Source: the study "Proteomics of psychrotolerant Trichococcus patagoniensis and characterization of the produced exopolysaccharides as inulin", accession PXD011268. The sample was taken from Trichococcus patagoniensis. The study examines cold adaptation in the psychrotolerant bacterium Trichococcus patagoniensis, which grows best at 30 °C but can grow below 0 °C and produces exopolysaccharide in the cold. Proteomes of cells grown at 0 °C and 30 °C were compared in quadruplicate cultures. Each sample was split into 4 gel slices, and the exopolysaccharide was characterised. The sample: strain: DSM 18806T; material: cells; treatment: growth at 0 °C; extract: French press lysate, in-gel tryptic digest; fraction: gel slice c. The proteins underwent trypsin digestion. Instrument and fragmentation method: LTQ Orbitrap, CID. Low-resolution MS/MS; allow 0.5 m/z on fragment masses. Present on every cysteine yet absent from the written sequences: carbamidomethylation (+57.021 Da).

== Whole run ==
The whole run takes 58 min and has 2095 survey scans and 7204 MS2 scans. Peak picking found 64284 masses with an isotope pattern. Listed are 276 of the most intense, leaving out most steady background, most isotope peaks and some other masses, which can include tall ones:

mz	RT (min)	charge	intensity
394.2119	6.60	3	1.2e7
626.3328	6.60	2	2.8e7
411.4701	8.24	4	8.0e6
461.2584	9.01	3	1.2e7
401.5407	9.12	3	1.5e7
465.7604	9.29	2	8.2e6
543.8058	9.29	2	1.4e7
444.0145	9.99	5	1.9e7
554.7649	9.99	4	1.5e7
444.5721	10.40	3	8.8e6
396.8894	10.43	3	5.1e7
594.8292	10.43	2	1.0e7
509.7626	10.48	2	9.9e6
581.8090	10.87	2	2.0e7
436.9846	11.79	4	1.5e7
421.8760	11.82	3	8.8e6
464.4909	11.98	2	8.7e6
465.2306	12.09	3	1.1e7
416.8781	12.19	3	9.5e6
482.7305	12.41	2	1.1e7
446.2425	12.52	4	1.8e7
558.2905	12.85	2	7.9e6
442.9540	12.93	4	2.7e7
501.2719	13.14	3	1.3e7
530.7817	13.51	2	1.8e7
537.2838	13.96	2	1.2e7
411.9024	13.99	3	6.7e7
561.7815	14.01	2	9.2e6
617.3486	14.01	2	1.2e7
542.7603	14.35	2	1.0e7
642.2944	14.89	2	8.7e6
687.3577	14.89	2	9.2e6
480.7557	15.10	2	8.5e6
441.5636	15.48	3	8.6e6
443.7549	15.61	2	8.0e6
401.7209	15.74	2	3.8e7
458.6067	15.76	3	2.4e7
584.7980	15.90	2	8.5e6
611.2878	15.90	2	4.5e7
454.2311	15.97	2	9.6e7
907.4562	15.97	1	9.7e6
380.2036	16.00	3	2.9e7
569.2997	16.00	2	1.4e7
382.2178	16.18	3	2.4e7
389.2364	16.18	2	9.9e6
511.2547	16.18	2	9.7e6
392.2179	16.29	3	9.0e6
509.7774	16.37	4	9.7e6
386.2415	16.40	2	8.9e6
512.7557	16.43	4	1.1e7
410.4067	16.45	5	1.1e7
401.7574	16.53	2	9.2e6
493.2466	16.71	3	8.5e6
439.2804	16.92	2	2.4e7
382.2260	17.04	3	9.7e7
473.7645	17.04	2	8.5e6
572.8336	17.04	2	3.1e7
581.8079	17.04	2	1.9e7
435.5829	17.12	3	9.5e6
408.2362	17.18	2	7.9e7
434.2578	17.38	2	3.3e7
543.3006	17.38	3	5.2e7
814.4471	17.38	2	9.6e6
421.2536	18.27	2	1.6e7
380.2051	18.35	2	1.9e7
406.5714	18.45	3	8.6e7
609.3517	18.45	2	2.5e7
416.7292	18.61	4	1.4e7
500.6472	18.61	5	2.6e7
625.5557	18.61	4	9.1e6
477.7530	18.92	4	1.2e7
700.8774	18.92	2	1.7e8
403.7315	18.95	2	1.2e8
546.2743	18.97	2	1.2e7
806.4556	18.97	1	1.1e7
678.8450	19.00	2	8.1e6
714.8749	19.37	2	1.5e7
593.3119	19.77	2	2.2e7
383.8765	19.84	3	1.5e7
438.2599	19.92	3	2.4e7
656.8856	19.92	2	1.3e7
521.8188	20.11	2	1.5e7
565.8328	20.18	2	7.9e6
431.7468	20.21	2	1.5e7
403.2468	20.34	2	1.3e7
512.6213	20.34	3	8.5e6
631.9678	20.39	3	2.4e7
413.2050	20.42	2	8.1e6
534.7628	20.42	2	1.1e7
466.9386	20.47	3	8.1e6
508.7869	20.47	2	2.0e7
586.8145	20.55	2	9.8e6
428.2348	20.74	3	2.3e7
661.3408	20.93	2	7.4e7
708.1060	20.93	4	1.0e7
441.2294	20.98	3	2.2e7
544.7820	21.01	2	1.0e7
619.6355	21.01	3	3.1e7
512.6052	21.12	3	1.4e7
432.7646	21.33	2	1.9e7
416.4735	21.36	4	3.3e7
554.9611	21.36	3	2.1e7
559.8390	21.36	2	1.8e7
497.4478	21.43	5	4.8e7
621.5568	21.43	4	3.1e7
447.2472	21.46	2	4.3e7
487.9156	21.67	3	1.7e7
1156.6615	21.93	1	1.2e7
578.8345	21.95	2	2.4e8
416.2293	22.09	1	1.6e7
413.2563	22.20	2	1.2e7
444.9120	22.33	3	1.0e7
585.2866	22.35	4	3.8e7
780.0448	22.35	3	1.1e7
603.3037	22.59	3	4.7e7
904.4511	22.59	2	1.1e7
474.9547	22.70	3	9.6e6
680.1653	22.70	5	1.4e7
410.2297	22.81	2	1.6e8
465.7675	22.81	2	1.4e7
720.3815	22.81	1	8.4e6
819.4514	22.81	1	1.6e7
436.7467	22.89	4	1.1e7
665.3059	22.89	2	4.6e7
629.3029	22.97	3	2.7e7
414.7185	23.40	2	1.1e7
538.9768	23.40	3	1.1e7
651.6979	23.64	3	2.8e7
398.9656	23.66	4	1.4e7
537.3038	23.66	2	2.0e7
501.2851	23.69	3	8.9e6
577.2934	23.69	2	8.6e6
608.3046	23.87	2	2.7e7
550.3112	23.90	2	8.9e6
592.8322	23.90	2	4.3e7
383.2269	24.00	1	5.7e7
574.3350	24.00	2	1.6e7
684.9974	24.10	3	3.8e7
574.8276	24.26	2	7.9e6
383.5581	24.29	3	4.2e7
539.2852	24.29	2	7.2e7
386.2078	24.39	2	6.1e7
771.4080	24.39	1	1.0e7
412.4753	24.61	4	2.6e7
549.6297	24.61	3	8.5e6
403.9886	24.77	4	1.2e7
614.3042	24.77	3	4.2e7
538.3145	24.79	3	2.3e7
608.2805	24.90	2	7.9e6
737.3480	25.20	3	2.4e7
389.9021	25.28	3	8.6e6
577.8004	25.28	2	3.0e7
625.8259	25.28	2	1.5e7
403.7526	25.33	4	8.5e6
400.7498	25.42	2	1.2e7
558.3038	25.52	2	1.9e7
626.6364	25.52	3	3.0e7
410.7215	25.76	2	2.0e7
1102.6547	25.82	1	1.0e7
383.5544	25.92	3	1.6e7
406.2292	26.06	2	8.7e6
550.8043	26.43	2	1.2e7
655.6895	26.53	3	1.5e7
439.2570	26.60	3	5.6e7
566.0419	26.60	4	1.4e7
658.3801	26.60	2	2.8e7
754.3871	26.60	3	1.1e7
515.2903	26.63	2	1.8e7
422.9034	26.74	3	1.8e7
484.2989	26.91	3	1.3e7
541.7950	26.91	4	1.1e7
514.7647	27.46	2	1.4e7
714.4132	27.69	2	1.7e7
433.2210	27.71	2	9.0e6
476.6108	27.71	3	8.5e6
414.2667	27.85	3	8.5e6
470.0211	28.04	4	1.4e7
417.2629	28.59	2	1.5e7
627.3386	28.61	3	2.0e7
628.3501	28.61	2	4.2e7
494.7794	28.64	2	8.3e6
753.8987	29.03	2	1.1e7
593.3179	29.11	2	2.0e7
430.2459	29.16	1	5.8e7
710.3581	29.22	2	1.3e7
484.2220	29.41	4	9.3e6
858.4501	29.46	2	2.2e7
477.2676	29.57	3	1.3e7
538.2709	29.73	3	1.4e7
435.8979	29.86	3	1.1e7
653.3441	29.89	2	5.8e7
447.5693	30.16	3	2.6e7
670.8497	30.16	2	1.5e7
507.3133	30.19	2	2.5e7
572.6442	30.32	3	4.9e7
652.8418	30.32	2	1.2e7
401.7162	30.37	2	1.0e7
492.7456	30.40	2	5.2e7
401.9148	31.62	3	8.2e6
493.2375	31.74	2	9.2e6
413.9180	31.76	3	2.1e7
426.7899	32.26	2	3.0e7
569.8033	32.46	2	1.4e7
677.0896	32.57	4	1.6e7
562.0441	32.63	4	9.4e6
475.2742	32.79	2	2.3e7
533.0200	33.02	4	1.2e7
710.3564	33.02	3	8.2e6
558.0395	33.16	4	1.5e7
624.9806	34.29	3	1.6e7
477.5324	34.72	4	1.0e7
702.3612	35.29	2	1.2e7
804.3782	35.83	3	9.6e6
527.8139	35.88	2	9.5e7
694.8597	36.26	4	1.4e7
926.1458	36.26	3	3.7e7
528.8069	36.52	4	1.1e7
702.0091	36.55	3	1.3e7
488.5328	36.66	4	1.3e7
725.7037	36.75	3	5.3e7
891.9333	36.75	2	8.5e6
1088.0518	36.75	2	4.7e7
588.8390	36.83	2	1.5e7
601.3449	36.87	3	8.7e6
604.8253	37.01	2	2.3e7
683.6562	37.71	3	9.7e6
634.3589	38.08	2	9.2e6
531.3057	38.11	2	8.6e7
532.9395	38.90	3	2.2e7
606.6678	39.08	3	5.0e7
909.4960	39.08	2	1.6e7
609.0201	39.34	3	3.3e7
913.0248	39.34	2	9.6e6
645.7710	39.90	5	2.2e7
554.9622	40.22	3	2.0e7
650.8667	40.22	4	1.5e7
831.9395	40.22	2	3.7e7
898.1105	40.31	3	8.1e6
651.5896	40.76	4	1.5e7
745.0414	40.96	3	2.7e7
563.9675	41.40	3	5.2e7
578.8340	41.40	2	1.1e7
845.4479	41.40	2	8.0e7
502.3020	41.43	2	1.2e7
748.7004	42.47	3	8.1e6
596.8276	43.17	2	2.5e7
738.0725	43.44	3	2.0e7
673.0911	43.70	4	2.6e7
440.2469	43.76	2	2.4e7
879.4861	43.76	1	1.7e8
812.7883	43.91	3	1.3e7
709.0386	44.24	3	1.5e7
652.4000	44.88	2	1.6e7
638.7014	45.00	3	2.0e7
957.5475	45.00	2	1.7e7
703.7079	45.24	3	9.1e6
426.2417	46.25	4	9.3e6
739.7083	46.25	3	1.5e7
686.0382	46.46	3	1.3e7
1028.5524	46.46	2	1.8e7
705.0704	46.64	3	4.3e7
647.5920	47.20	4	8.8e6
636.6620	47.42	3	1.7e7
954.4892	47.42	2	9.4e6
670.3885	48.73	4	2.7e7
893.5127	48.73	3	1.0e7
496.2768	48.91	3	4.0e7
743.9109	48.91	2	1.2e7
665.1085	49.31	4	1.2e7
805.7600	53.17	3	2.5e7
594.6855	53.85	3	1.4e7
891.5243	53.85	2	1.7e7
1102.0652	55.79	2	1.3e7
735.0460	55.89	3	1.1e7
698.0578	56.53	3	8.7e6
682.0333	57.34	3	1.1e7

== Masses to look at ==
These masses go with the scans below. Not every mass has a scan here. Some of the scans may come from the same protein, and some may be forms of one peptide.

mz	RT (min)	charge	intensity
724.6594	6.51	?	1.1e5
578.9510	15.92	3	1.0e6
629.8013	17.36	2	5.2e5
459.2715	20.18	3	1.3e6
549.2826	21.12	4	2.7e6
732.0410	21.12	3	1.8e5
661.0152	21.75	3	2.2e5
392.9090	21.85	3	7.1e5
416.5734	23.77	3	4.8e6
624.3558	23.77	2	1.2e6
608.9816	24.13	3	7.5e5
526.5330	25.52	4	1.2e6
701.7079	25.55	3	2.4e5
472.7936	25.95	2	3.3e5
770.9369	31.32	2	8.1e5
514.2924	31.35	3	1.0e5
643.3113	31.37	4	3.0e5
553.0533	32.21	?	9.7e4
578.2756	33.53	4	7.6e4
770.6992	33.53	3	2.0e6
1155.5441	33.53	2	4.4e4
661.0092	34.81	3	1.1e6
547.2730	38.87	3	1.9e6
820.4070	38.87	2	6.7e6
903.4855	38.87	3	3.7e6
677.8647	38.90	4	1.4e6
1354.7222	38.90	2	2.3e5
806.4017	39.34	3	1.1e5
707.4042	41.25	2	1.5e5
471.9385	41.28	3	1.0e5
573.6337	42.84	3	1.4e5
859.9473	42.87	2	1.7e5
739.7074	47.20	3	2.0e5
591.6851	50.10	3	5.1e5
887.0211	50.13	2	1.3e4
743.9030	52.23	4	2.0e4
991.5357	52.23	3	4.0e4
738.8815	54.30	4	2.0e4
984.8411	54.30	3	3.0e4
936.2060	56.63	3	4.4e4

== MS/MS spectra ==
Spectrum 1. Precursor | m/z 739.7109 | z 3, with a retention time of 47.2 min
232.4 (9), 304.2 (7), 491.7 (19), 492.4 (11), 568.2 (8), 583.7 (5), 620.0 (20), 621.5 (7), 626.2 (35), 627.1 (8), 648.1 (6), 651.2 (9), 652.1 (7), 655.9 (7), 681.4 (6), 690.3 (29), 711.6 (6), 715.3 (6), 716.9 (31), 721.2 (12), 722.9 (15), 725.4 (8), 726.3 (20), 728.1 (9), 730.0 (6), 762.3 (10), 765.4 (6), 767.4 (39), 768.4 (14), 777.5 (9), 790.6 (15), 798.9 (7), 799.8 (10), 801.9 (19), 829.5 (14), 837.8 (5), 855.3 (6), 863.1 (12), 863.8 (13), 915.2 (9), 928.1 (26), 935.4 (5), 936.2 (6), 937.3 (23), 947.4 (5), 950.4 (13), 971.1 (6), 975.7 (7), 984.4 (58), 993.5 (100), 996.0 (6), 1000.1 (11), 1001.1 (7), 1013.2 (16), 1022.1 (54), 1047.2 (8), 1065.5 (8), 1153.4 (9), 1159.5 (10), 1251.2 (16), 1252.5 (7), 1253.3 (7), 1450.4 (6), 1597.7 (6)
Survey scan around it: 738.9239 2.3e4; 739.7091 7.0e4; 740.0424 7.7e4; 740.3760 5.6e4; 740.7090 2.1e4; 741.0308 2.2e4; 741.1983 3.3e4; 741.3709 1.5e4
Ranking: {"NIHTGEILSVGEEAFQM[Oxidation]LGR": 0.99}
Source protein: Cell shape-determining protein MreB (mreB, A0A2T5IR81)
Ion assignments:
- y4, 492.4
- b12²⁺, 626.2
- b13-H2O²⁺, 681.4
- b13²⁺, 690.3
- b14-H2O²⁺, 716.9
- b14²⁺, 726.3
- b7, 765.4
- y6, 767.4
- y6 13C, 768.4
- b15-H2O²⁺, 790.6
- b15²⁺, 799.8
- b16²⁺, 863.8
- b17-H2O²⁺, 928.1
- b17²⁺, 937.3
- b9-H2O, 947.4
- y8-NH3, 950.4
- b18-H2O²⁺, 984.4
- b18²⁺, 993.5
- y18²⁺, 996.0
- b19-H2O²⁺, 1013.2
- b19²⁺, 1022.1
- y10, 1153.4
- y11, 1252.5
- b15, 1597.7

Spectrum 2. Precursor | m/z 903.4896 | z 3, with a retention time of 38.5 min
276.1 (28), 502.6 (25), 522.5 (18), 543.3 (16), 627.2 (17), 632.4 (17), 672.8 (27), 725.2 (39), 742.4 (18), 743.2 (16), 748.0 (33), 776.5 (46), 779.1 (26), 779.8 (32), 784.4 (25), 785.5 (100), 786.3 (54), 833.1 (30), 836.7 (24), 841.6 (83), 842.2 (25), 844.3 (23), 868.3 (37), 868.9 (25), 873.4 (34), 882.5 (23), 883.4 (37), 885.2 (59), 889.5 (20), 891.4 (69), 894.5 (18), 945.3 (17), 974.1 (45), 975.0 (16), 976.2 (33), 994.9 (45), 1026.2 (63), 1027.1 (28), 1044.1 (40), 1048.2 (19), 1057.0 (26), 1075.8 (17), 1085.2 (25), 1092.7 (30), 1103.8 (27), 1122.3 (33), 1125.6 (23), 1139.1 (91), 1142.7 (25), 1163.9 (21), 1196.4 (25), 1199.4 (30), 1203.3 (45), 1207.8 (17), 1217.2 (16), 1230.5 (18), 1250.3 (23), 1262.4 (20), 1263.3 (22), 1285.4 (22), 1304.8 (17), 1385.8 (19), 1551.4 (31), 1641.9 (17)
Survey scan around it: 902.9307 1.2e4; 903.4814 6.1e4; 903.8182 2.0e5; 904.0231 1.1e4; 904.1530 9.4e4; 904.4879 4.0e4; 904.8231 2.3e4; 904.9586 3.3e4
Ranking: {"LATEDNVVAILGPATTGAANAQSPAVTR": 0.90}
Source protein: Amino acid/amide ABC transporter substrate-binding protein (HAAT family) (C8U37_106109, A0A2T5IMD8)
Ion assignments:
- y2, 276.1
- y5, 543.3
- b6-NH3, 627.2
- y14²⁺, 672.8
- b7, 743.2
- b16²⁺, 784.4
- y17²⁺, 785.5
- y18²⁺ or b8, 842.2
- b19²⁺, 883.4
- y19-H2O²⁺, 889.5
- b21²⁺, 976.2
- y12-NH3, 1125.6
- y12, 1142.7
- b26²⁺, 1217.2

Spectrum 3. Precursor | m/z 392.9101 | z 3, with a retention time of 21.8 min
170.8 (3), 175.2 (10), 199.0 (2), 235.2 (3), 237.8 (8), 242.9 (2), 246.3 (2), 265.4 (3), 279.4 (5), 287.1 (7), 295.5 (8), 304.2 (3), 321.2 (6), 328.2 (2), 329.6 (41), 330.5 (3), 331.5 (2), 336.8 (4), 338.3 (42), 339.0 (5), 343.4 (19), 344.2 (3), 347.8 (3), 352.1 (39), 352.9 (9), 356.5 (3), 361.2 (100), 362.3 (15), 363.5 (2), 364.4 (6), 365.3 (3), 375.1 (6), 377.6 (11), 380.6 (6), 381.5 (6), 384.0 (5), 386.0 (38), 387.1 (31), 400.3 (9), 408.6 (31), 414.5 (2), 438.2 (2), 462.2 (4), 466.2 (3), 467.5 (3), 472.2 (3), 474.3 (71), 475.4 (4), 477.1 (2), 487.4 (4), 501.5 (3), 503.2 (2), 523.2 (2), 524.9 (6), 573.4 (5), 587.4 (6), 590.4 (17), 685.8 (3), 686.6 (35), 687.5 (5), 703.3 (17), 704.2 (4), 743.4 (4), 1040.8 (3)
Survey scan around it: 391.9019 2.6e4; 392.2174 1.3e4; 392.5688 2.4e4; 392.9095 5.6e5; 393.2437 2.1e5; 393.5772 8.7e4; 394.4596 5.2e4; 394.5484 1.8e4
Ranking: {"KKYGLLIGER": 0.99}
Source protein: Cell shape-determining protein MreB (mreB, A0A2T5IR81)
Ion assignments:
- y1, 175.2
- y4²⁺, 237.8
- b5²⁺, 295.5
- y2, 304.2
- b6-H2O²⁺, 343.4
- b6²⁺, 352.1
- y3, 361.2
- y3 13C, 362.3
- b7²⁺, 408.6
- y4, 474.3
- y4 13C, 475.4
- y9²⁺, 524.9
- y5, 587.4
- b5, 590.4

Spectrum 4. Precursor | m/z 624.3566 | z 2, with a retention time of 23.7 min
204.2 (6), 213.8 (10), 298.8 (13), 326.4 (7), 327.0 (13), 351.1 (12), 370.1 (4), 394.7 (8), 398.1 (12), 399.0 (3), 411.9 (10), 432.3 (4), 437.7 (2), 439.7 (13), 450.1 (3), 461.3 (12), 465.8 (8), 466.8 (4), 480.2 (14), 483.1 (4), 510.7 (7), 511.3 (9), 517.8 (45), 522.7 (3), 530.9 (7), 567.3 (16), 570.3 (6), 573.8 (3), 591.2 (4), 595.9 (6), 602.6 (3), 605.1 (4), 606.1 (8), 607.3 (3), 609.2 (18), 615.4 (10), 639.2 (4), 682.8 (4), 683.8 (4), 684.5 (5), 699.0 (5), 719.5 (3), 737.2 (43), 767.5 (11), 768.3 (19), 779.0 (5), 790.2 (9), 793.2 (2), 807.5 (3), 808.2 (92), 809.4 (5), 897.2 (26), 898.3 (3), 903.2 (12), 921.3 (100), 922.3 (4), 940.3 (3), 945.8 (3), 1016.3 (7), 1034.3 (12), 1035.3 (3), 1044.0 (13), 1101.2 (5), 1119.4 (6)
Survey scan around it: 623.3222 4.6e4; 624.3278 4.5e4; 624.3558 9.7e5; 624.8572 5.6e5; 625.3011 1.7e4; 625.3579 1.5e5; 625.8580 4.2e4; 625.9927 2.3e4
Ranking: {"GGVILAKEEFGK": 0.99}
Source protein: Serine hydroxymethyltransferase (glyA, A0A2T5IN50)
Ion assignments:
- b3, 213.8
- b4, 327.0
- y3, 351.1
- y8²⁺, 461.3
- y4, 480.2
- b6, 511.3
- y9²⁺, 517.8
- y10²⁺, 567.3
- y5-H2O, 591.2
- y5, 609.2
- p-H2O²⁺, 615.4
- b7, 639.2
- y6, 737.2
- b8, 768.3
- y7-H2O, 790.2
- y7, 808.2
- y7 13C, 809.4
- b9, 897.2
- b9 13C, 898.3
- y8-H2O, 903.2
- y8, 921.3
- y8 13C, 922.3
- y9, 1034.3
- y9 13C, 1035.3
- b11, 1101.2

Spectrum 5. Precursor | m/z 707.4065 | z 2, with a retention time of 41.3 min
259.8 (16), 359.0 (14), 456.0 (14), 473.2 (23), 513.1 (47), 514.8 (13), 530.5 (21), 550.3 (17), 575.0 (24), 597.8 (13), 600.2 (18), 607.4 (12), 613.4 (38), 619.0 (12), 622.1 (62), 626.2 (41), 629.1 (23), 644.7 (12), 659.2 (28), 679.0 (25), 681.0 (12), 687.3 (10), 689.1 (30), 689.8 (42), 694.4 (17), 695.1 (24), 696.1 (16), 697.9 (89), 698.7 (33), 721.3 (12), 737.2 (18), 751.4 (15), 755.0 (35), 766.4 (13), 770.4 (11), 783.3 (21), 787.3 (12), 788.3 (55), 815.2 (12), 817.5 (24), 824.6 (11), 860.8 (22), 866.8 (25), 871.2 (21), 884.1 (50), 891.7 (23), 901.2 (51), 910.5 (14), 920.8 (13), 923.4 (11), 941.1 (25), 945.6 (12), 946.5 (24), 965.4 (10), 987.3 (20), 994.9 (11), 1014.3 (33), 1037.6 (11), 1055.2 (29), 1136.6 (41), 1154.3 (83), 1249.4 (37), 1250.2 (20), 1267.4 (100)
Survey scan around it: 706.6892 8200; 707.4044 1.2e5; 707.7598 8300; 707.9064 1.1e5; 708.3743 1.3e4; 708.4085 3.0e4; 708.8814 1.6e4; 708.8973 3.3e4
Ranking: {"GITQLLEEGNVIK": 0.99}
Source protein: Endolytic murein transglycosylase (mltG, A0A2T5IR95)
Ion assignments:
- y2, 259.8
- y3, 359.0
- y4-NH3, 456.0
- y4, 473.2
- b5, 513.1
- y11²⁺, 622.1
- b6, 626.2
- y6, 659.2
- b7-H2O, 737.2
- b7, 755.0
- y7, 788.3
- b8, 884.1
- y8, 901.2
- b9, 941.1
- y9, 1014.3
- b10, 1055.2
- b11, 1154.3
- b12-H2O, 1249.4
- b12-H2O 13C, 1250.2
- b12, 1267.4

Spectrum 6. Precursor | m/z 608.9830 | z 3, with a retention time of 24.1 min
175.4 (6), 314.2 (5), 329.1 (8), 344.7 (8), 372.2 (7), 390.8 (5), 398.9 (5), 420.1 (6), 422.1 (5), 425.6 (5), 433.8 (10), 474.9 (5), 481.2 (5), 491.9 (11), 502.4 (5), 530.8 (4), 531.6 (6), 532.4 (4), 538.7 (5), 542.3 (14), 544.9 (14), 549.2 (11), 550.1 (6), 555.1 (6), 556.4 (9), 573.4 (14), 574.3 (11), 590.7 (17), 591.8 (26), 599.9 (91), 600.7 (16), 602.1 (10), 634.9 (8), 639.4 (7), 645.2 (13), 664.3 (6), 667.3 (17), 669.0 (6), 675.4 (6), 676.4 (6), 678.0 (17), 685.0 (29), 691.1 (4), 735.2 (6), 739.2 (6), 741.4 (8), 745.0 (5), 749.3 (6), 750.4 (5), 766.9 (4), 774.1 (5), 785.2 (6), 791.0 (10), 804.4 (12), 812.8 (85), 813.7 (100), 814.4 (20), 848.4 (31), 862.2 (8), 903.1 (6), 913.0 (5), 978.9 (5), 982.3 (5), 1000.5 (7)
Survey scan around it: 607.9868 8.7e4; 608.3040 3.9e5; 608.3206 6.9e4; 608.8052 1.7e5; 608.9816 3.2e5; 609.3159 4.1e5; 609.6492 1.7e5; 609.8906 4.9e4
Ranking: {"AQGSILTNKYAEGYPGR": 0.70, "AQGSLLTNKYAEGYPGR": 0.25}
The sequence fits with Ile and with Leu.
Source protein: Serine hydroxymethyltransferase (glyA, A0A2T5IN50)
Ion assignments for the first candidate:
- y3, 329.1
- y4, 491.9
- b10²⁺, 538.7
- y5, 549.2
- b13²⁺, 667.3
- y6, 678.0
- y12²⁺, 685.0
- y13²⁺, 741.4
- b8, 785.2
- y15-H2O²⁺, 804.4
- y15²⁺, 813.7

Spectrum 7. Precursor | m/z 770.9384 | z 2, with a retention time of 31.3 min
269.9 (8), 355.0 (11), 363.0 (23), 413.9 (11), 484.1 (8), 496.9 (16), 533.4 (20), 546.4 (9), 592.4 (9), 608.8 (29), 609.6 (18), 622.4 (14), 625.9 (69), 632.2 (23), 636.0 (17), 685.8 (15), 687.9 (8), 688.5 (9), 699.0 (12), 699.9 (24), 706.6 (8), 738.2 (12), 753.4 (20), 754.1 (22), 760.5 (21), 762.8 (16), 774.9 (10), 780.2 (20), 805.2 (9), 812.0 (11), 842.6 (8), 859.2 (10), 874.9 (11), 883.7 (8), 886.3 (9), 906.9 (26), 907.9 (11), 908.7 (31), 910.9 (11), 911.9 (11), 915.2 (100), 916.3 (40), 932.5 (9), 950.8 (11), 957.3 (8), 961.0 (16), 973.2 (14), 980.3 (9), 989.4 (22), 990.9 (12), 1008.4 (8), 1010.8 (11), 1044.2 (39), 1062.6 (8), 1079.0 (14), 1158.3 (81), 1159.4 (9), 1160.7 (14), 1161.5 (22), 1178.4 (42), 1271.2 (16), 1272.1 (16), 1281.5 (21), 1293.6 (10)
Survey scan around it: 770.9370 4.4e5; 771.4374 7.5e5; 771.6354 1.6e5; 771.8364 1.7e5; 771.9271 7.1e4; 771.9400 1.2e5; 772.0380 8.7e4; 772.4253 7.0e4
Ranking: {"GIVLNEPSVVAVDTK": 0.99}
Source protein: Cell shape-determining protein MreB (mreB, A0A2T5IN65)
Ion assignments:
- b3, 269.9
- a4, 355.0
- y3, 363.0
- b5, 496.9
- b6, 625.9
- y6, 632.2
- y13²⁺, 685.8
- y9, 915.2
- y9 13C, 916.3
- b10, 1008.4
- y10, 1044.2
- y11, 1158.3
- y11 13C, 1159.4
- b12, 1178.4
- b13, 1293.6

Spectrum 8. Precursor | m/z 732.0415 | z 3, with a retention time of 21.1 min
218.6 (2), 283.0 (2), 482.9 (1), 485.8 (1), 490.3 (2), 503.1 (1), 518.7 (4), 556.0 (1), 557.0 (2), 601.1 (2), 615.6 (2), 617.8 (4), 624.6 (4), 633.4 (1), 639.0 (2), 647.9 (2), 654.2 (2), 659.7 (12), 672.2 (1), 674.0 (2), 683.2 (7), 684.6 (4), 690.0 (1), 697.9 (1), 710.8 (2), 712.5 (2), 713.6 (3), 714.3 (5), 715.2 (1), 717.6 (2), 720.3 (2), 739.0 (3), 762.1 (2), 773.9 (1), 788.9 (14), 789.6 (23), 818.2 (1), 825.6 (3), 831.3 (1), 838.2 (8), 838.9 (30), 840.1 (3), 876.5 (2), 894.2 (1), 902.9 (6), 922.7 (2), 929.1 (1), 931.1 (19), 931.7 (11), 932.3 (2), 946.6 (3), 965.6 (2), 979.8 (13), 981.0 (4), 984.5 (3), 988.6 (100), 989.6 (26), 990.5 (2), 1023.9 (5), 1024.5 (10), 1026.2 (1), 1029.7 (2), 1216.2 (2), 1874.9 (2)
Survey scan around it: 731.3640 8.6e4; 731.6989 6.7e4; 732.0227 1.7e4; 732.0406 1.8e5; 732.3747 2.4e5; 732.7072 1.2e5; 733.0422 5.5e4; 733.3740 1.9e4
Ranking: {"FADGQVTEVTAEKGEDTIKR": 0.99}
Source protein: PepS aminopeptidase (C8U37_11095, A0A2T5IK37)
Ion assignments:
- y18³⁺, 659.7
- y19³⁺, 683.2
- y14²⁺, 788.9
- y15²⁺, 838.9
- y16²⁺, 902.9
- y17²⁺, 931.1
- y18-H2O²⁺ or y18-NH3²⁺, 979.8
- y18²⁺, 988.6
- y19²⁺, 1023.9

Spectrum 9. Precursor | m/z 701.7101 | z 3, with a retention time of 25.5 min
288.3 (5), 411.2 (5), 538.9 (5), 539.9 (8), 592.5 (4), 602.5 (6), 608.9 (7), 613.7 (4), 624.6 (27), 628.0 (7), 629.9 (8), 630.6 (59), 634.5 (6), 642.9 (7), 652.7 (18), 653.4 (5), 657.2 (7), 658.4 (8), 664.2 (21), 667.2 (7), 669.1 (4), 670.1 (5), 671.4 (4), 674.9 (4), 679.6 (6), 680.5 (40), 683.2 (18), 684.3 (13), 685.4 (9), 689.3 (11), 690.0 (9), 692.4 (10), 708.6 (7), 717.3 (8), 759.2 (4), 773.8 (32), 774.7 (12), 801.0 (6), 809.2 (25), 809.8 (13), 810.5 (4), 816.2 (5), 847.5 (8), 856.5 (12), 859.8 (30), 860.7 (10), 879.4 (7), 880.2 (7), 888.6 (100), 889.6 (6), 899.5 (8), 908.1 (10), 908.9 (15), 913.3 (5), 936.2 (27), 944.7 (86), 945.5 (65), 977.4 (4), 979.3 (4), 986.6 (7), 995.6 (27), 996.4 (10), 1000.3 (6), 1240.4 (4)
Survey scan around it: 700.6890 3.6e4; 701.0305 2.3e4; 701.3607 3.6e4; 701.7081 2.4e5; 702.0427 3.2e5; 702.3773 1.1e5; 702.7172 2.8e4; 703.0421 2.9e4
Ranking: {"ITIGTALEPEKEEKM[Oxidation]EIR": 0.99}
Source protein: Cell shape-determining protein MreB (mreB, A0A2T5IN65)
Ion assignments:
- y2, 288.3
- y6²⁺, 411.2
- y8²⁺ or y13³⁺, 539.9
- y16³⁺, 630.6
- y10²⁺, 652.7
- y17³⁺, 664.2
- y5, 692.4
- y11²⁺, 717.3
- y12²⁺, 773.8
- y13²⁺, 809.2
- y14²⁺, 859.8
- y15²⁺, 888.6
- b16-H2O²⁺, 899.5
- b16²⁺, 908.9
- y16-H2O²⁺, 936.2
- y16²⁺, 944.7
- y17²⁺, 995.6

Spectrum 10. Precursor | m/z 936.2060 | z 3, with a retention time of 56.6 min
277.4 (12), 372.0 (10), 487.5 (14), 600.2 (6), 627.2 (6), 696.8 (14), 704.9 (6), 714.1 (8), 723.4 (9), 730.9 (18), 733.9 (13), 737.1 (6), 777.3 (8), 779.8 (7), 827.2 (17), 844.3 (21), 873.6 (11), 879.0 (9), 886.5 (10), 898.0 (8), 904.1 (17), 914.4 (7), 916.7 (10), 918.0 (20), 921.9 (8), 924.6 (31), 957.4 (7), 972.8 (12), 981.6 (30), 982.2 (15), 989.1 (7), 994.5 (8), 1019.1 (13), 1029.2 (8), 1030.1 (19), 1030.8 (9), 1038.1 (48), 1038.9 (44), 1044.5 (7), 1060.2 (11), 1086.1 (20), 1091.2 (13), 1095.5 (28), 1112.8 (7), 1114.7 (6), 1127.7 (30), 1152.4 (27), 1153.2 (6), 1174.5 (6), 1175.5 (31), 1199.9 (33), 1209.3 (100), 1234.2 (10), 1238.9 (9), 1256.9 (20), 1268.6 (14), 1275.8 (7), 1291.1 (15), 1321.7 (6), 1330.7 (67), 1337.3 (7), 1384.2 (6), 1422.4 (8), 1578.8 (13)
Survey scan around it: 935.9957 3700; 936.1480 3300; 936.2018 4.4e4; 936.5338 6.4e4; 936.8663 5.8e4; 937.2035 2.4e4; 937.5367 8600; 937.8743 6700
Ranking: {"VPVFAAEKPLDAVALGTGILLNNIDQK": 0.99}
Source protein: Cell shape-determining protein MreB (mreB, A0A2T5IN65)
Ion assignments:
- y3-H2O, 372.0
- y5-NH3, 600.2
- b14²⁺, 704.9
- b7 or y6-NH3, 714.1
- y7, 844.3
- b19-H2O²⁺, 916.7
- y8, 957.4
- b20²⁺, 982.2
- b21²⁺, 1038.9
- b22²⁺, 1095.5
- y10, 1127.7
- b23²⁺, 1152.4
- b24²⁺, 1209.3
- y12-NH3, 1268.6
- b26-H2O²⁺, 1321.7
- b26²⁺, 1330.7
- b16, 1578.8

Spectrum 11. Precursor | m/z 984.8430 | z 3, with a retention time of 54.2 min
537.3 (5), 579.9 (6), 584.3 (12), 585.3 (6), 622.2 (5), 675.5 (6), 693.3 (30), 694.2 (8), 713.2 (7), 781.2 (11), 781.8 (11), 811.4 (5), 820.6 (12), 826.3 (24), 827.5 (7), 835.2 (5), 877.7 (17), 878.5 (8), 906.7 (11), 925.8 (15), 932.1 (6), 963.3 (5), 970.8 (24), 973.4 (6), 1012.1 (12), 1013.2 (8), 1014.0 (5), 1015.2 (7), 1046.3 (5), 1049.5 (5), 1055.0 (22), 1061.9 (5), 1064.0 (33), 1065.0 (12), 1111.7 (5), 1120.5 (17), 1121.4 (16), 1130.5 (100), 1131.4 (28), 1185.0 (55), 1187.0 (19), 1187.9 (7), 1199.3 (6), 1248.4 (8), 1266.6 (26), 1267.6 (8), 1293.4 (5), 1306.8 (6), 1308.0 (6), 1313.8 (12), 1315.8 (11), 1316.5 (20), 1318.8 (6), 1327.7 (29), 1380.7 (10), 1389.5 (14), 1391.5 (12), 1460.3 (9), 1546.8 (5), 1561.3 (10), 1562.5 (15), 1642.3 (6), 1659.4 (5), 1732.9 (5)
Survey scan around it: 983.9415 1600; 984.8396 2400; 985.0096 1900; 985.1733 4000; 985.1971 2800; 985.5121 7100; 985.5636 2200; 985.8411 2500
Ranking: {"AKVPAILPAATGDSVTM[Oxidation]DGESVLEYVFR": 0.99}
Source protein: Amino acid/amide ABC transporter substrate-binding protein (HAAT family) (C8U37_106109, A0A2T5IMD8)
Ion assignments:
- y4, 584.3
- y4 13C, 585.3
- b7, 693.3
- b7 13C, 694.2
- y5, 713.2
- y13²⁺, 781.2
- b17-H2O²⁺, 811.4
- b17²⁺, 820.6
- y6, 826.3
- b18²⁺, 877.7
- b19²⁺, 906.7
- b20²⁺, 970.8
- y19²⁺, 1046.3
- b22-H2O²⁺, 1055.0
- b22²⁺, 1064.0
- b23-H2O²⁺, 1111.7
- b23²⁺, 1120.5
- y21²⁺, 1130.5
- b24²⁺, 1185.0
- y22²⁺, 1187.0
- b25²⁺, 1266.6
- b26²⁺, 1316.5
- y25²⁺, 1327.7
- b27-H2O²⁺, 1380.7
- b27²⁺, 1389.5
- b15, 1391.5
- y12, 1460.3

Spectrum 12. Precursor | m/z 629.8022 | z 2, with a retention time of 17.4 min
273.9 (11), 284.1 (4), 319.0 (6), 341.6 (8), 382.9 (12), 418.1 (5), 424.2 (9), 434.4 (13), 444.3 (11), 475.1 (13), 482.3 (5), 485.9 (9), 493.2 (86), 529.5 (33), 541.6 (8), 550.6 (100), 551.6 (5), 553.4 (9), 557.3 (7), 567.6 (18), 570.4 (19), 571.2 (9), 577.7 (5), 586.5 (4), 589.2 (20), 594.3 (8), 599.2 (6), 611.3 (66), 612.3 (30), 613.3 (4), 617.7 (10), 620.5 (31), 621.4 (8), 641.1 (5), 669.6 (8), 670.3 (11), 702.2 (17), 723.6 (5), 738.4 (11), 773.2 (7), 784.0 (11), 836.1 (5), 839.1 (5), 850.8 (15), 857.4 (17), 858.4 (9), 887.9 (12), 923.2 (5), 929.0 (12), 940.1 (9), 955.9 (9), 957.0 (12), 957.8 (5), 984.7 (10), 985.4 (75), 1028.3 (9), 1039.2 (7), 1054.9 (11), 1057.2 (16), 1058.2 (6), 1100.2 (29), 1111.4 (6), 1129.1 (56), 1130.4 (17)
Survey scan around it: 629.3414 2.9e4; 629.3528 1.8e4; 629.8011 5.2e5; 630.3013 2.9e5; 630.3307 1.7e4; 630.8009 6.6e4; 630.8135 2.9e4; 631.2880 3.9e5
Ranking: {"SADPDALNGVDGK": 0.99}
Source protein: PepS aminopeptidase (C8U37_11095, A0A2T5IK37)
Ion assignments:
- b3, 273.9
- y3, 319.0
- y4, 418.1
- y5, 475.1
- b5, 485.9
- y10²⁺, 493.2
- y11²⁺, 550.6
- b6, 557.3
- y12²⁺, 586.5
- y6, 589.2
- p-H2O²⁺, 620.5
- b7, 670.3
- y7, 702.2
- y8, 773.2
- b10-NH3, 923.2
- y10, 985.4
- y11, 1100.2

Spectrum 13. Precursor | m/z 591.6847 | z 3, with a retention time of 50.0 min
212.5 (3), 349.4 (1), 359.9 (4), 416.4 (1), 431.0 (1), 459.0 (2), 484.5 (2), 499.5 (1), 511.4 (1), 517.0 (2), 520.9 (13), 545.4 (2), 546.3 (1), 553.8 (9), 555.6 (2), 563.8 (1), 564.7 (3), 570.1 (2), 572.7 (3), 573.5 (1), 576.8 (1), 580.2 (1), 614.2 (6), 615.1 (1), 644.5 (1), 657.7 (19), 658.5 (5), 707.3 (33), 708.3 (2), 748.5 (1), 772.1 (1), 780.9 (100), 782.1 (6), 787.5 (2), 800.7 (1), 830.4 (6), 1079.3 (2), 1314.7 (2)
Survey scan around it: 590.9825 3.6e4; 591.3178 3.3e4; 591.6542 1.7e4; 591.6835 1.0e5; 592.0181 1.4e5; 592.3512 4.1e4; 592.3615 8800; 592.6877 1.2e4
Ranking: {"IVM[Oxidation]VSVSQLIAEAIKR": 0.99}
Source protein: Ribose-phosphate pyrophosphokinase (prs, A0A2T5IPA8)
Ion assignments:
- b3, 359.9
- b4, 459.0
- y14³⁺ or y9²⁺, 520.9
- y15³⁺, 553.8
- y10-H2O²⁺, 555.6
- y10²⁺, 564.7
- y11²⁺, 614.2
- y12²⁺, 657.7
- y13²⁺, 707.3
- y14²⁺, 780.9
- y15²⁺, 830.4
- y12, 1314.7

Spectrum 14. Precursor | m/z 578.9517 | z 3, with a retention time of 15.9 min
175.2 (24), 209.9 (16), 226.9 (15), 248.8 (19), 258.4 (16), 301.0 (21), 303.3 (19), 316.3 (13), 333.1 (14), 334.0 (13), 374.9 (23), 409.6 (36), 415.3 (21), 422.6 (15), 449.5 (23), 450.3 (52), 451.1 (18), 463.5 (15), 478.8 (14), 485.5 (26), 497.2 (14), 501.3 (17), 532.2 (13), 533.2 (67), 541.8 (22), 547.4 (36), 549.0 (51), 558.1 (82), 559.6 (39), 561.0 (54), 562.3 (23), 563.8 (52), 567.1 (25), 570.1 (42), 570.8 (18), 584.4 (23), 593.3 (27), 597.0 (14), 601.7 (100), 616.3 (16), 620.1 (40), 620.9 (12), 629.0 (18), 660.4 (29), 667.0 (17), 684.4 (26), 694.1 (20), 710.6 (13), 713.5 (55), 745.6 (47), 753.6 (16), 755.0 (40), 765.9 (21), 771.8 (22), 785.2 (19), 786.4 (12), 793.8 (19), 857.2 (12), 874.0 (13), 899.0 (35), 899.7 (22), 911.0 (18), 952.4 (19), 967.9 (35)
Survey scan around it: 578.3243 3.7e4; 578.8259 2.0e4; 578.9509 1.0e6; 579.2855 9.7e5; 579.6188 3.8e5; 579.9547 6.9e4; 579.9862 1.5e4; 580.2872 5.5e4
Ranking: {"LLKNEDGESESMVQR": 0.99}
Source protein: Mannose-1-phosphate guanylyltransferase (C8U37_10250, A0A2T5IQ47)
Ion assignments:
- y1, 175.2
- y2, 303.3
- b8²⁺, 450.3
- y4, 533.2
- b10²⁺, 558.1
- b11²⁺, 601.7
- y5, 620.1
- b6, 713.5
- y13²⁺, 755.0

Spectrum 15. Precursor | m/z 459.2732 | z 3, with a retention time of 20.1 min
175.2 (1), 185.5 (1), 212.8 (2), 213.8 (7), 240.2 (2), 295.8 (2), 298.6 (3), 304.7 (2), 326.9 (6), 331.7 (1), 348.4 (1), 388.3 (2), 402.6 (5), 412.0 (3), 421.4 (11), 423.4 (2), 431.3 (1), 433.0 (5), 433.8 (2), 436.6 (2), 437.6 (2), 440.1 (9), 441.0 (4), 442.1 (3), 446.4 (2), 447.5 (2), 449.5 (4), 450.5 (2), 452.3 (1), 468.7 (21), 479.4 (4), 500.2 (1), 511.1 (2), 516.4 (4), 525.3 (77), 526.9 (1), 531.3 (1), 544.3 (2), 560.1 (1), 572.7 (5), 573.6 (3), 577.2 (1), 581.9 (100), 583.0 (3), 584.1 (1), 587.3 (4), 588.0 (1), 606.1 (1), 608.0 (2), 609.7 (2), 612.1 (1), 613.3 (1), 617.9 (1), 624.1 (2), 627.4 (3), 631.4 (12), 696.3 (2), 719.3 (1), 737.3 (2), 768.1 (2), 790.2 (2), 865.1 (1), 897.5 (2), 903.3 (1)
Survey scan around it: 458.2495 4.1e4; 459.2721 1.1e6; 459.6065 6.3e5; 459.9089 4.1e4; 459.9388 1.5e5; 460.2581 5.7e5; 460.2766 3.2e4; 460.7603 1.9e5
Compared with scan 4, the neutral mass is about 128.10 Da heavier. Recurring here: scan 4's b3, b4 and b9. Moved by the same mass, divided by the ion's charge: scan 4's y4 to 608.0 (y5 here), y8²⁺ to 525.3 (y9²⁺ here), y9²⁺ to 581.9 (y10²⁺ here), y10²⁺ to 631.4 (y11²⁺ here).
Ranking: {"GGVILAKEEFGKK": 0.99}
Source protein: Serine hydroxymethyltransferase (glyA, A0A2T5IN50)
Ion assignments:
- b3, 213.8
- b4, 326.9
- y11³⁺, 421.4
- y7²⁺, 433.0
- b5, 440.1
- y8²⁺, 468.7
- y9²⁺, 525.3
- y10-H2O²⁺, 572.7
- y10²⁺, 581.9
- y5, 608.0
- y11²⁺, 631.4
- b9, 897.5

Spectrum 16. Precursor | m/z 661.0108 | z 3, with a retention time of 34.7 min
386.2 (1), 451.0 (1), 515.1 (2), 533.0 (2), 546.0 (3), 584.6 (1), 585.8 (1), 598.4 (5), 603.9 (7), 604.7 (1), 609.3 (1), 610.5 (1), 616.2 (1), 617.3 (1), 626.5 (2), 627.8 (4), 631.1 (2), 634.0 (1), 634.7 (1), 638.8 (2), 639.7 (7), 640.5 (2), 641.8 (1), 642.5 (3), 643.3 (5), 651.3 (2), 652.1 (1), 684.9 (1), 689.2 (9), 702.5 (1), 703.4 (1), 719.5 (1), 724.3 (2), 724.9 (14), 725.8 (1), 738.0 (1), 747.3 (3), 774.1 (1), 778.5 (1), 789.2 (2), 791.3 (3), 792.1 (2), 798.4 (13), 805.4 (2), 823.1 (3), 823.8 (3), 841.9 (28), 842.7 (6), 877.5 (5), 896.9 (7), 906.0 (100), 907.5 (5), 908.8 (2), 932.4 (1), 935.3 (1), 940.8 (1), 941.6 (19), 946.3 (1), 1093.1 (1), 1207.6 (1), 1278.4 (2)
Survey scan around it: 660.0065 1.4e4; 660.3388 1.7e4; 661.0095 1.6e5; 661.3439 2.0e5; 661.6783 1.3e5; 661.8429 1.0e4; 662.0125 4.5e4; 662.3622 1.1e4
Ranking: {"VAGASFAVANAEDGVKEFAK": 0.99}
Source protein: Cof subfamily protein (Haloacid dehalogenase superfamily)/HAD superfamily hydrolase (TIGR01484 family) (C8U37_12317, A0A2T5IBP5)
Ion assignments:
- y12²⁺, 639.7
- y13²⁺, 689.2
- y14²⁺, 724.9
- y15²⁺, 798.4
- y16²⁺, 841.9
- y17²⁺, 877.5
- y18-H2O²⁺, 896.9
- y18²⁺, 906.0
- y19²⁺, 941.6

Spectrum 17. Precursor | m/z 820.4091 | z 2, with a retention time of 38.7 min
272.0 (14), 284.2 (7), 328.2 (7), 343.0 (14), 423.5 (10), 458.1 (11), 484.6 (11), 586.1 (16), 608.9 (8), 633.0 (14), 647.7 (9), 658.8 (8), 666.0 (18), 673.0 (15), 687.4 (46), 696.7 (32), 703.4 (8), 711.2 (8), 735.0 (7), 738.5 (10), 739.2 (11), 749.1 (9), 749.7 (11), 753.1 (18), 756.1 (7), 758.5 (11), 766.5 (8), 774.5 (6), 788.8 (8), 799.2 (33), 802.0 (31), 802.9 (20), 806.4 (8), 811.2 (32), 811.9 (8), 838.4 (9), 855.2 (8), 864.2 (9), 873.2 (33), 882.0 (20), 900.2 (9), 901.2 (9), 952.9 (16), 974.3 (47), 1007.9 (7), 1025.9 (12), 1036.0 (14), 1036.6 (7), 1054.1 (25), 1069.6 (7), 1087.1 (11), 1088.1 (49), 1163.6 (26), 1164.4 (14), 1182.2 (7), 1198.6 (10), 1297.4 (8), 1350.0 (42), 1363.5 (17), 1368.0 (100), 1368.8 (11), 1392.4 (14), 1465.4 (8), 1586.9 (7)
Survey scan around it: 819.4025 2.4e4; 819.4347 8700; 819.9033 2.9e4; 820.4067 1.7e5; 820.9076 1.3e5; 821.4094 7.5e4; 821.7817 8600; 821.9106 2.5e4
Ranking: {"YLFELTDATQDAPR": 0.99}
Source protein: Zn/Cd-binding protein ZinT (C8U37_102151, A0A2T5IQG2)
Ion assignments:
- y2, 272.0
- y3, 343.0
- y4, 458.1
- y5, 586.1
- y11²⁺, 608.9
- b5, 666.0
- y6, 687.4
- a6, 739.2
- b6-H2O, 749.1
- p-H2O²⁺, 811.2
- y8-H2O, 855.2
- b7-H2O, 864.2
- y8, 873.2
- b7, 882.0
- y9, 974.3
- b9, 1054.1
- y10-H2O, 1069.6
- b10, 1182.2
- b11, 1297.4
- y12, 1363.5
- b13, 1465.4

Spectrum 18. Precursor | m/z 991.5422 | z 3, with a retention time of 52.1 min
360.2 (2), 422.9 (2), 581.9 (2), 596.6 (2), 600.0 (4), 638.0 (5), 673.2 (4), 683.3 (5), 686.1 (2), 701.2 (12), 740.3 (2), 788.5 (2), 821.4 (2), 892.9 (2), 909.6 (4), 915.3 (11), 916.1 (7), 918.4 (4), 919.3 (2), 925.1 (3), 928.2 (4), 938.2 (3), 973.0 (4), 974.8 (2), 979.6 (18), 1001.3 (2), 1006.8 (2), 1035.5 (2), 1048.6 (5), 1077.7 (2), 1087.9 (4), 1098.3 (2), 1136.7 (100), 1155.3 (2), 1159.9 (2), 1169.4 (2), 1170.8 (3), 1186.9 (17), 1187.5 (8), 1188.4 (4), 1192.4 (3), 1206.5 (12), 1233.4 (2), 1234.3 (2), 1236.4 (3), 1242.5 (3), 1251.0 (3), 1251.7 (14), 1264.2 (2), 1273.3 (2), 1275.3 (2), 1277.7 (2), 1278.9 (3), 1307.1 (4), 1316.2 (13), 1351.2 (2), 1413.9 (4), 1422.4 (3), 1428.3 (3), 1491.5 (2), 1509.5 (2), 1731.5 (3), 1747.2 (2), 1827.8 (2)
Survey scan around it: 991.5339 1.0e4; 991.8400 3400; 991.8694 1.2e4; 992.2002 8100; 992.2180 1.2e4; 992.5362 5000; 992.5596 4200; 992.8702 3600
Ranking: {"EVLEETPPEISADVIDHGIVLTGGGALLK": 0.99}
Source protein: Cell shape-determining protein MreB (mreB, A0A2T5IR81)
Ion assignments:
- b5, 600.0
- a6, 673.2
- b6, 701.2
- y27³⁺, 915.3
- y19²⁺, 918.4
- y10, 928.2
- y20²⁺, 974.8
- y22²⁺, 1087.9
- y12, 1098.3
- y23²⁺, 1136.7
- y24²⁺, 1186.9
- b11-H2O, 1206.5
- b24²⁺, 1236.4
- y25-H2O²⁺, 1242.5
- y25²⁺, 1251.7
- y26-H2O²⁺, 1307.1
- y26²⁺, 1316.2
- y28²⁺, 1422.4
- b14, 1509.5

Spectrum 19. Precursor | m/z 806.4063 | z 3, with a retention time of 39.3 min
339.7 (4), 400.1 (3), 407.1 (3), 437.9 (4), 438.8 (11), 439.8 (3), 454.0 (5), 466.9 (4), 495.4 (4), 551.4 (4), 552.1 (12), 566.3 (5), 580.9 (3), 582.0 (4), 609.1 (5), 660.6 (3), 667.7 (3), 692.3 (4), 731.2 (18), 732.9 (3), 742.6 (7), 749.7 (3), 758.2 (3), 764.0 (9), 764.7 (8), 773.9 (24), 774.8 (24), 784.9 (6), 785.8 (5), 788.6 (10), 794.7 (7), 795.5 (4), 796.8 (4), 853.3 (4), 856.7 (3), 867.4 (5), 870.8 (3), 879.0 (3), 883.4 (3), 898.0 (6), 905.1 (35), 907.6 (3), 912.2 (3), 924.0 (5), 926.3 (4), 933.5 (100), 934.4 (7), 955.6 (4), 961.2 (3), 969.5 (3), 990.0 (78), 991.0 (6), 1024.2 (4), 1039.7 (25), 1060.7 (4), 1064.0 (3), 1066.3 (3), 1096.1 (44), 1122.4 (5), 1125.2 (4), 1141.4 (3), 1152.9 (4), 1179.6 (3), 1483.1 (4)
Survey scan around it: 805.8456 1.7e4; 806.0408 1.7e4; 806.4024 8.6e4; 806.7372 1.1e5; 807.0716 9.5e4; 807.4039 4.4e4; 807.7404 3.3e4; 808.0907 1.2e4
Ranking: {"ILLVIGPCSAHDEEAVM[Oxidation]EYVR": 0.99}
Source protein: Phospho-2-dehydro-3-deoxyheptonate aldolase (C8U37_11281, A0A2T5IJ43)
Ion assignments:
- b4, 438.8
- b4 13C, 439.8
- b5, 552.1
- b6, 609.1
- y19³⁺, 731.2
- y15²⁺, 905.1
- b17²⁺, 926.3
- y16²⁺, 933.5
- y17²⁺, 990.0
- b10, 1024.2
- y18²⁺, 1039.7
- y19²⁺, 1096.1
- y9, 1141.4

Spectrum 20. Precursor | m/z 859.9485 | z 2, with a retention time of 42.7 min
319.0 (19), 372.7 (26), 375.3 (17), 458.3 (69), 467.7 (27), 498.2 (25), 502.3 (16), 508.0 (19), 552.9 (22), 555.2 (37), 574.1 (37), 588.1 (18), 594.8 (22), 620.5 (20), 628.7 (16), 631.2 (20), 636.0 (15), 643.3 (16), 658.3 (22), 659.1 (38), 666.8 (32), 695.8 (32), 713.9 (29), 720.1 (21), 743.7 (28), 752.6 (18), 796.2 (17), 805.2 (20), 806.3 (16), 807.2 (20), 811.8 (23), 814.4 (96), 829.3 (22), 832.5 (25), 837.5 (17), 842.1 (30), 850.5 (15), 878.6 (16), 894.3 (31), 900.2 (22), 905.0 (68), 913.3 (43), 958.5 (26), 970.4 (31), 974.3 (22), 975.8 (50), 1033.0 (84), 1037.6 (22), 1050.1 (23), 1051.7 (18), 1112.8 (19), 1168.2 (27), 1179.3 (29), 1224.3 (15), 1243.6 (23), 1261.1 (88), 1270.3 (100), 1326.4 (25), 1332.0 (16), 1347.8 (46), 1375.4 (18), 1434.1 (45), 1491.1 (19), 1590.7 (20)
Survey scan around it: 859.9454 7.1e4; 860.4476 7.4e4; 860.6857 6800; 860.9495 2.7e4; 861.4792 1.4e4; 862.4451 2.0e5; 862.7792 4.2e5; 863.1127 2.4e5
Ranking: {"VEGYPLFVADGLPGER": 0.99}
Source protein: 23S rRNA m(5)U-1939 methyltransferase (C8U37_10689, A0A2T5IMB5)
Ion assignments:
- y4, 458.3
- a6, 631.2
- y12²⁺, 636.0
- b6, 659.1
- y8, 814.4
- y9, 913.3
- b9-H2O, 958.5
- b12-H2O, 1243.6
- y12, 1270.3

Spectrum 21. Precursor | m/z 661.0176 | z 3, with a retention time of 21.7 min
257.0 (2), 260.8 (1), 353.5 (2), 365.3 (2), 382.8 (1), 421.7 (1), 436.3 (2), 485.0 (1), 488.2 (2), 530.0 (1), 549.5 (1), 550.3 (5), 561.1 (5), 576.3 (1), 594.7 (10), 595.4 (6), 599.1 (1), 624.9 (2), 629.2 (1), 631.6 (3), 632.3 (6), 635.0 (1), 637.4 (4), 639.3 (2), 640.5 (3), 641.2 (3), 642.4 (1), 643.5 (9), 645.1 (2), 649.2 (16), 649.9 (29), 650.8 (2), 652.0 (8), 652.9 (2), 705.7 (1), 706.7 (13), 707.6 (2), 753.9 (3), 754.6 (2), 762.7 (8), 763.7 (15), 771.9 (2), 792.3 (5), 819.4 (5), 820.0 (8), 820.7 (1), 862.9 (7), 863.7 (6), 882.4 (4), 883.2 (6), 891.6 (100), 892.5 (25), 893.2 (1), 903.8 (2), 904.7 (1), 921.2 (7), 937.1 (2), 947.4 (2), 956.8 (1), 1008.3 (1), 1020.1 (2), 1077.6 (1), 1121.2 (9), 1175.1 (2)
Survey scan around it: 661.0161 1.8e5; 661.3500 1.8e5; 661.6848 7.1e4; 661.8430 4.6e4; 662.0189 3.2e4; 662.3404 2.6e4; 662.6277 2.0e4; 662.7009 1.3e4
Ranking: {"AQGSILTNKYAEGYPGRR": 0.70, "AQGSLLTNKYAEGYPGRR": 0.25}
The sequence fits with Ile and with Leu.
Source protein: Serine hydroxymethyltransferase (glyA, A0A2T5IN50)
Ion assignments for the first candidate:
- y6²⁺, 353.5
- y16³⁺, 594.7
- y17³⁺, 637.4
- a7, 643.5
- y12²⁺, 706.7
- y13-H2O²⁺, 753.9
- y14²⁺, 819.4
- y15²⁺, 862.9
- y16²⁺, 891.6

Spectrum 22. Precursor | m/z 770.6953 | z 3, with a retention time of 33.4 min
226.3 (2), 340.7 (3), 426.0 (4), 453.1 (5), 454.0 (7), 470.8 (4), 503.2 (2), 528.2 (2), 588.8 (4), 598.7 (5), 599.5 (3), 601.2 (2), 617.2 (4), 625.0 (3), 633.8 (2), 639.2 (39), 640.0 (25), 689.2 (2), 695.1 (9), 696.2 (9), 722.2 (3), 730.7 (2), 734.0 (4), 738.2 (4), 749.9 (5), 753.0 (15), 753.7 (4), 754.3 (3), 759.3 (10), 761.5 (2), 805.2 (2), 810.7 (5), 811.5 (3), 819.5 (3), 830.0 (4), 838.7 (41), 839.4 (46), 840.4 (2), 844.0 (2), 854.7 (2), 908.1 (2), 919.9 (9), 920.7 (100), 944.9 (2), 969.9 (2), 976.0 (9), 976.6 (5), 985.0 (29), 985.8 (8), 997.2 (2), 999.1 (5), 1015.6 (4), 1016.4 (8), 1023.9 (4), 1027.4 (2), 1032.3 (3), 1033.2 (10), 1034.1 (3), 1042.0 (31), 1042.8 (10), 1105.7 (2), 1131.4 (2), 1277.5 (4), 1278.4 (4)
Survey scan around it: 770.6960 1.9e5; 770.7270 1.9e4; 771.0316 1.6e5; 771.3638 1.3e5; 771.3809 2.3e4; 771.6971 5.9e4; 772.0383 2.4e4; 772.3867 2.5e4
Ranking: {"GGLNEYGDNIPNYHYEDLVK": 0.99}
Source protein: Phospho-2-dehydro-3-deoxyheptonate aldolase (C8U37_11281, A0A2T5IJ43)
Ion assignments:
- b5-NH3, 454.0
- y10²⁺, 639.2
- y17³⁺ or b13-H2O²⁺, 695.1
- y12²⁺, 753.0
- y14²⁺, 839.4
- y15²⁺, 920.7
- y16-H2O²⁺ or b17²⁺, 976.0
- y16²⁺, 985.0
- y17²⁺, 1042.0
- y10, 1277.5

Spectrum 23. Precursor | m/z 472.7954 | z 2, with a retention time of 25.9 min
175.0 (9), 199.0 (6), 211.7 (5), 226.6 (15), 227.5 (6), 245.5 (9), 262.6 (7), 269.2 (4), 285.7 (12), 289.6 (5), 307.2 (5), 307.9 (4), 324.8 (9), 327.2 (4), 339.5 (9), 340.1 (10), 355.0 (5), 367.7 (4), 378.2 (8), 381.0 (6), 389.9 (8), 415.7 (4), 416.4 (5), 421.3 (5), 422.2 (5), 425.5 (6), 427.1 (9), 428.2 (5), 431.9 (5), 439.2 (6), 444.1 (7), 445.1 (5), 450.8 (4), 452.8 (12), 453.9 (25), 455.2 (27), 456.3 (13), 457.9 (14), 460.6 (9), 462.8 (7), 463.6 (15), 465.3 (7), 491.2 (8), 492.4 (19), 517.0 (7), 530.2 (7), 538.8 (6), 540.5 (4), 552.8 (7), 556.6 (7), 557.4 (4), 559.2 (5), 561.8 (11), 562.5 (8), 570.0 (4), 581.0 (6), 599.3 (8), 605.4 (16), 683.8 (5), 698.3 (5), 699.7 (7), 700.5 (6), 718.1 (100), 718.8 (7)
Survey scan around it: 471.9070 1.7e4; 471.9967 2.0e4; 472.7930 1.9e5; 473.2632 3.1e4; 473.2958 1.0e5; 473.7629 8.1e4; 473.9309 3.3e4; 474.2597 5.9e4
Ranking: {"IILLSGGSGK": 0.65}
Source protein: Mannose-1-phosphate guanylyltransferase (C8U37_10250, A0A2T5IQ47), if the peptide is right
Ion assignments:
- b3, 340.1
- p-H2O²⁺, 463.6
- y6, 492.4
- b5, 540.5
- y7, 605.4
- y8, 718.1

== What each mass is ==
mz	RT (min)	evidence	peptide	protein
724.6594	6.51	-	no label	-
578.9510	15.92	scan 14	LLKNEDGESESMVQR	Mannose-1-phosphate guanylyltransferase (A0A2T5IQ47)
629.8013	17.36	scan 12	SADPDALNGVDGK	PepS aminopeptidase (A0A2T5IK37)
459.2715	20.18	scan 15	GGVILAKEEFGKK	glyA
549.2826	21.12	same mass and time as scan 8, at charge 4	FADGQVTEVTAEKGEDTIKR	PepS aminopeptidase (A0A2T5IK37)
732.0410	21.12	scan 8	FADGQVTEVTAEKGEDTIKR	PepS aminopeptidase (A0A2T5IK37)
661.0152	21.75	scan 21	AQGSILTNKYAEGYPGRR (I or L uncertain)	glyA
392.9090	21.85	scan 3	KKYGLLIGER	mreB
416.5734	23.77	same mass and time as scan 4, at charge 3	GGVILAKEEFGK	glyA
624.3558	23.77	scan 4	GGVILAKEEFGK	glyA
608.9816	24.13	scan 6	AQGSILTNKYAEGYPGR (I or L uncertain)	glyA
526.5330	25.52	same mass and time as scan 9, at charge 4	ITIGTALEPEKEEKM[Oxidation]EIR	mreB
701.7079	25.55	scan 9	ITIGTALEPEKEEKM[Oxidation]EIR	mreB
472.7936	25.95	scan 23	IILLSGGSGK (uncertain)	Mannose-1-phosphate guanylyltransferase (A0A2T5IQ47), if the peptide is right
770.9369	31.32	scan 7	GIVLNEPSVVAVDTK	mreB
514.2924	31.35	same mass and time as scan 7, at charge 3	GIVLNEPSVVAVDTK	mreB
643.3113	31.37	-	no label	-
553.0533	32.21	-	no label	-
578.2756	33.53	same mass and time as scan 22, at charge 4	GGLNEYGDNIPNYHYEDLVK	Phospho-2-dehydro-3-deoxyheptonate aldolase (A0A2T5IJ43)
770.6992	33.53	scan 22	GGLNEYGDNIPNYHYEDLVK	Phospho-2-dehydro-3-deoxyheptonate aldolase (A0A2T5IJ43)
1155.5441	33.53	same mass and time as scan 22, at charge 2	GGLNEYGDNIPNYHYEDLVK	Phospho-2-dehydro-3-deoxyheptonate aldolase (A0A2T5IJ43)
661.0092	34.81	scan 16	VAGASFAVANAEDGVKEFAK	Cof subfamily protein (Haloacid dehalogenase superfamily)/HAD superfamily hydrolase (TIGR01484 family) (A0A2T5IBP5)
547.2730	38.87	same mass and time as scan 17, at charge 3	YLFELTDATQDAPR	Zn/Cd-binding protein ZinT (A0A2T5IQG2)
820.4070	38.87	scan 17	YLFELTDATQDAPR	Zn/Cd-binding protein ZinT (A0A2T5IQG2)
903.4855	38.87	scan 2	LATEDNVVAILGPATTGAANAQSPAVTR	Amino acid/amide ABC transporter substrate-binding protein (HAAT family) (A0A2T5IMD8)
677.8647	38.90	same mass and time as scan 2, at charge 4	LATEDNVVAILGPATTGAANAQSPAVTR	Amino acid/amide ABC transporter substrate-binding protein (HAAT family) (A0A2T5IMD8)
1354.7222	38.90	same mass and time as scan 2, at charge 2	LATEDNVVAILGPATTGAANAQSPAVTR	Amino acid/amide ABC transporter substrate-binding protein (HAAT family) (A0A2T5IMD8)
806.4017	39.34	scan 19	ILLVIGPCSAHDEEAVM[Oxidation]EYVR	Phospho-2-dehydro-3-deoxyheptonate aldolase (A0A2T5IJ43)
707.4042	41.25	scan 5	GITQLLEEGNVIK	mltG
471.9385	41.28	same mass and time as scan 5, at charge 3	GITQLLEEGNVIK	mltG
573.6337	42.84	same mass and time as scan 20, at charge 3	VEGYPLFVADGLPGER	23S rRNA m(5)U-1939 methyltransferase (A0A2T5IMB5)
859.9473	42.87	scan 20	VEGYPLFVADGLPGER	23S rRNA m(5)U-1939 methyltransferase (A0A2T5IMB5)
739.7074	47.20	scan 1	NIHTGEILSVGEEAFQM[Oxidation]LGR	mreB
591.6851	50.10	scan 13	IVM[Oxidation]VSVSQLIAEAIKR	prs
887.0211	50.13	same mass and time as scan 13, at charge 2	IVM[Oxidation]VSVSQLIAEAIKR	prs
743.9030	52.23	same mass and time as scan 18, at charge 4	EVLEETPPEISADVIDHGIVLTGGGALLK	mreB
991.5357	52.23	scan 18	EVLEETPPEISADVIDHGIVLTGGGALLK	mreB
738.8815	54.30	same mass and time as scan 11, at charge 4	AKVPAILPAATGDSVTM[Oxidation]DGESVLEYVFR	Amino acid/amide ABC transporter substrate-binding protein (HAAT family) (A0A2T5IMD8)
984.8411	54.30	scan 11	AKVPAILPAATGDSVTM[Oxidation]DGESVLEYVFR	Amino acid/amide ABC transporter substrate-binding protein (HAAT family) (A0A2T5IMD8)
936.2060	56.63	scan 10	VPVFAAEKPLDAVALGTGILLNNIDQK	mreB

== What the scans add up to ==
- Scans 1, 3 and 18: 3 peptides of Cell shape-determining protein MreB (mreB, A0A2T5IR81). These scans cover residues 40-59, 196-205 and 267-295 of its 340 residues.
- Scans 2 and 11: 2 peptides of Amino acid/amide ABC transporter substrate-binding protein (HAAT family) (C8U37_106109, A0A2T5IMD8). These scans cover residues 92-147 of its 382 residues.
- Scans 4, 6, 15 and 21: 4 peptides of Serine hydroxymethyltransferase (glyA, A0A2T5IN50). These scans cover residues 36-53 and 227-239 of its 412 residues.
- Scans 7, 9 and 10: 3 peptides of Cell shape-determining protein MreB (mreB, A0A2T5IN65). These scans cover residues 22-36, 207-224 and 300-326 of its 350 residues.
- Scans 8 and 12: 2 peptides of PepS aminopeptidase (C8U37_11095, A0A2T5IK37). These scans cover residues 105-117 and 288-307 of its 414 residues.
- Scans 19 and 22: 2 peptides of Phospho-2-dehydro-3-deoxyheptonate aldolase (C8U37_11281, A0A2T5IJ43). These scans cover residues 47-67 and 225-244 of its 342 residues.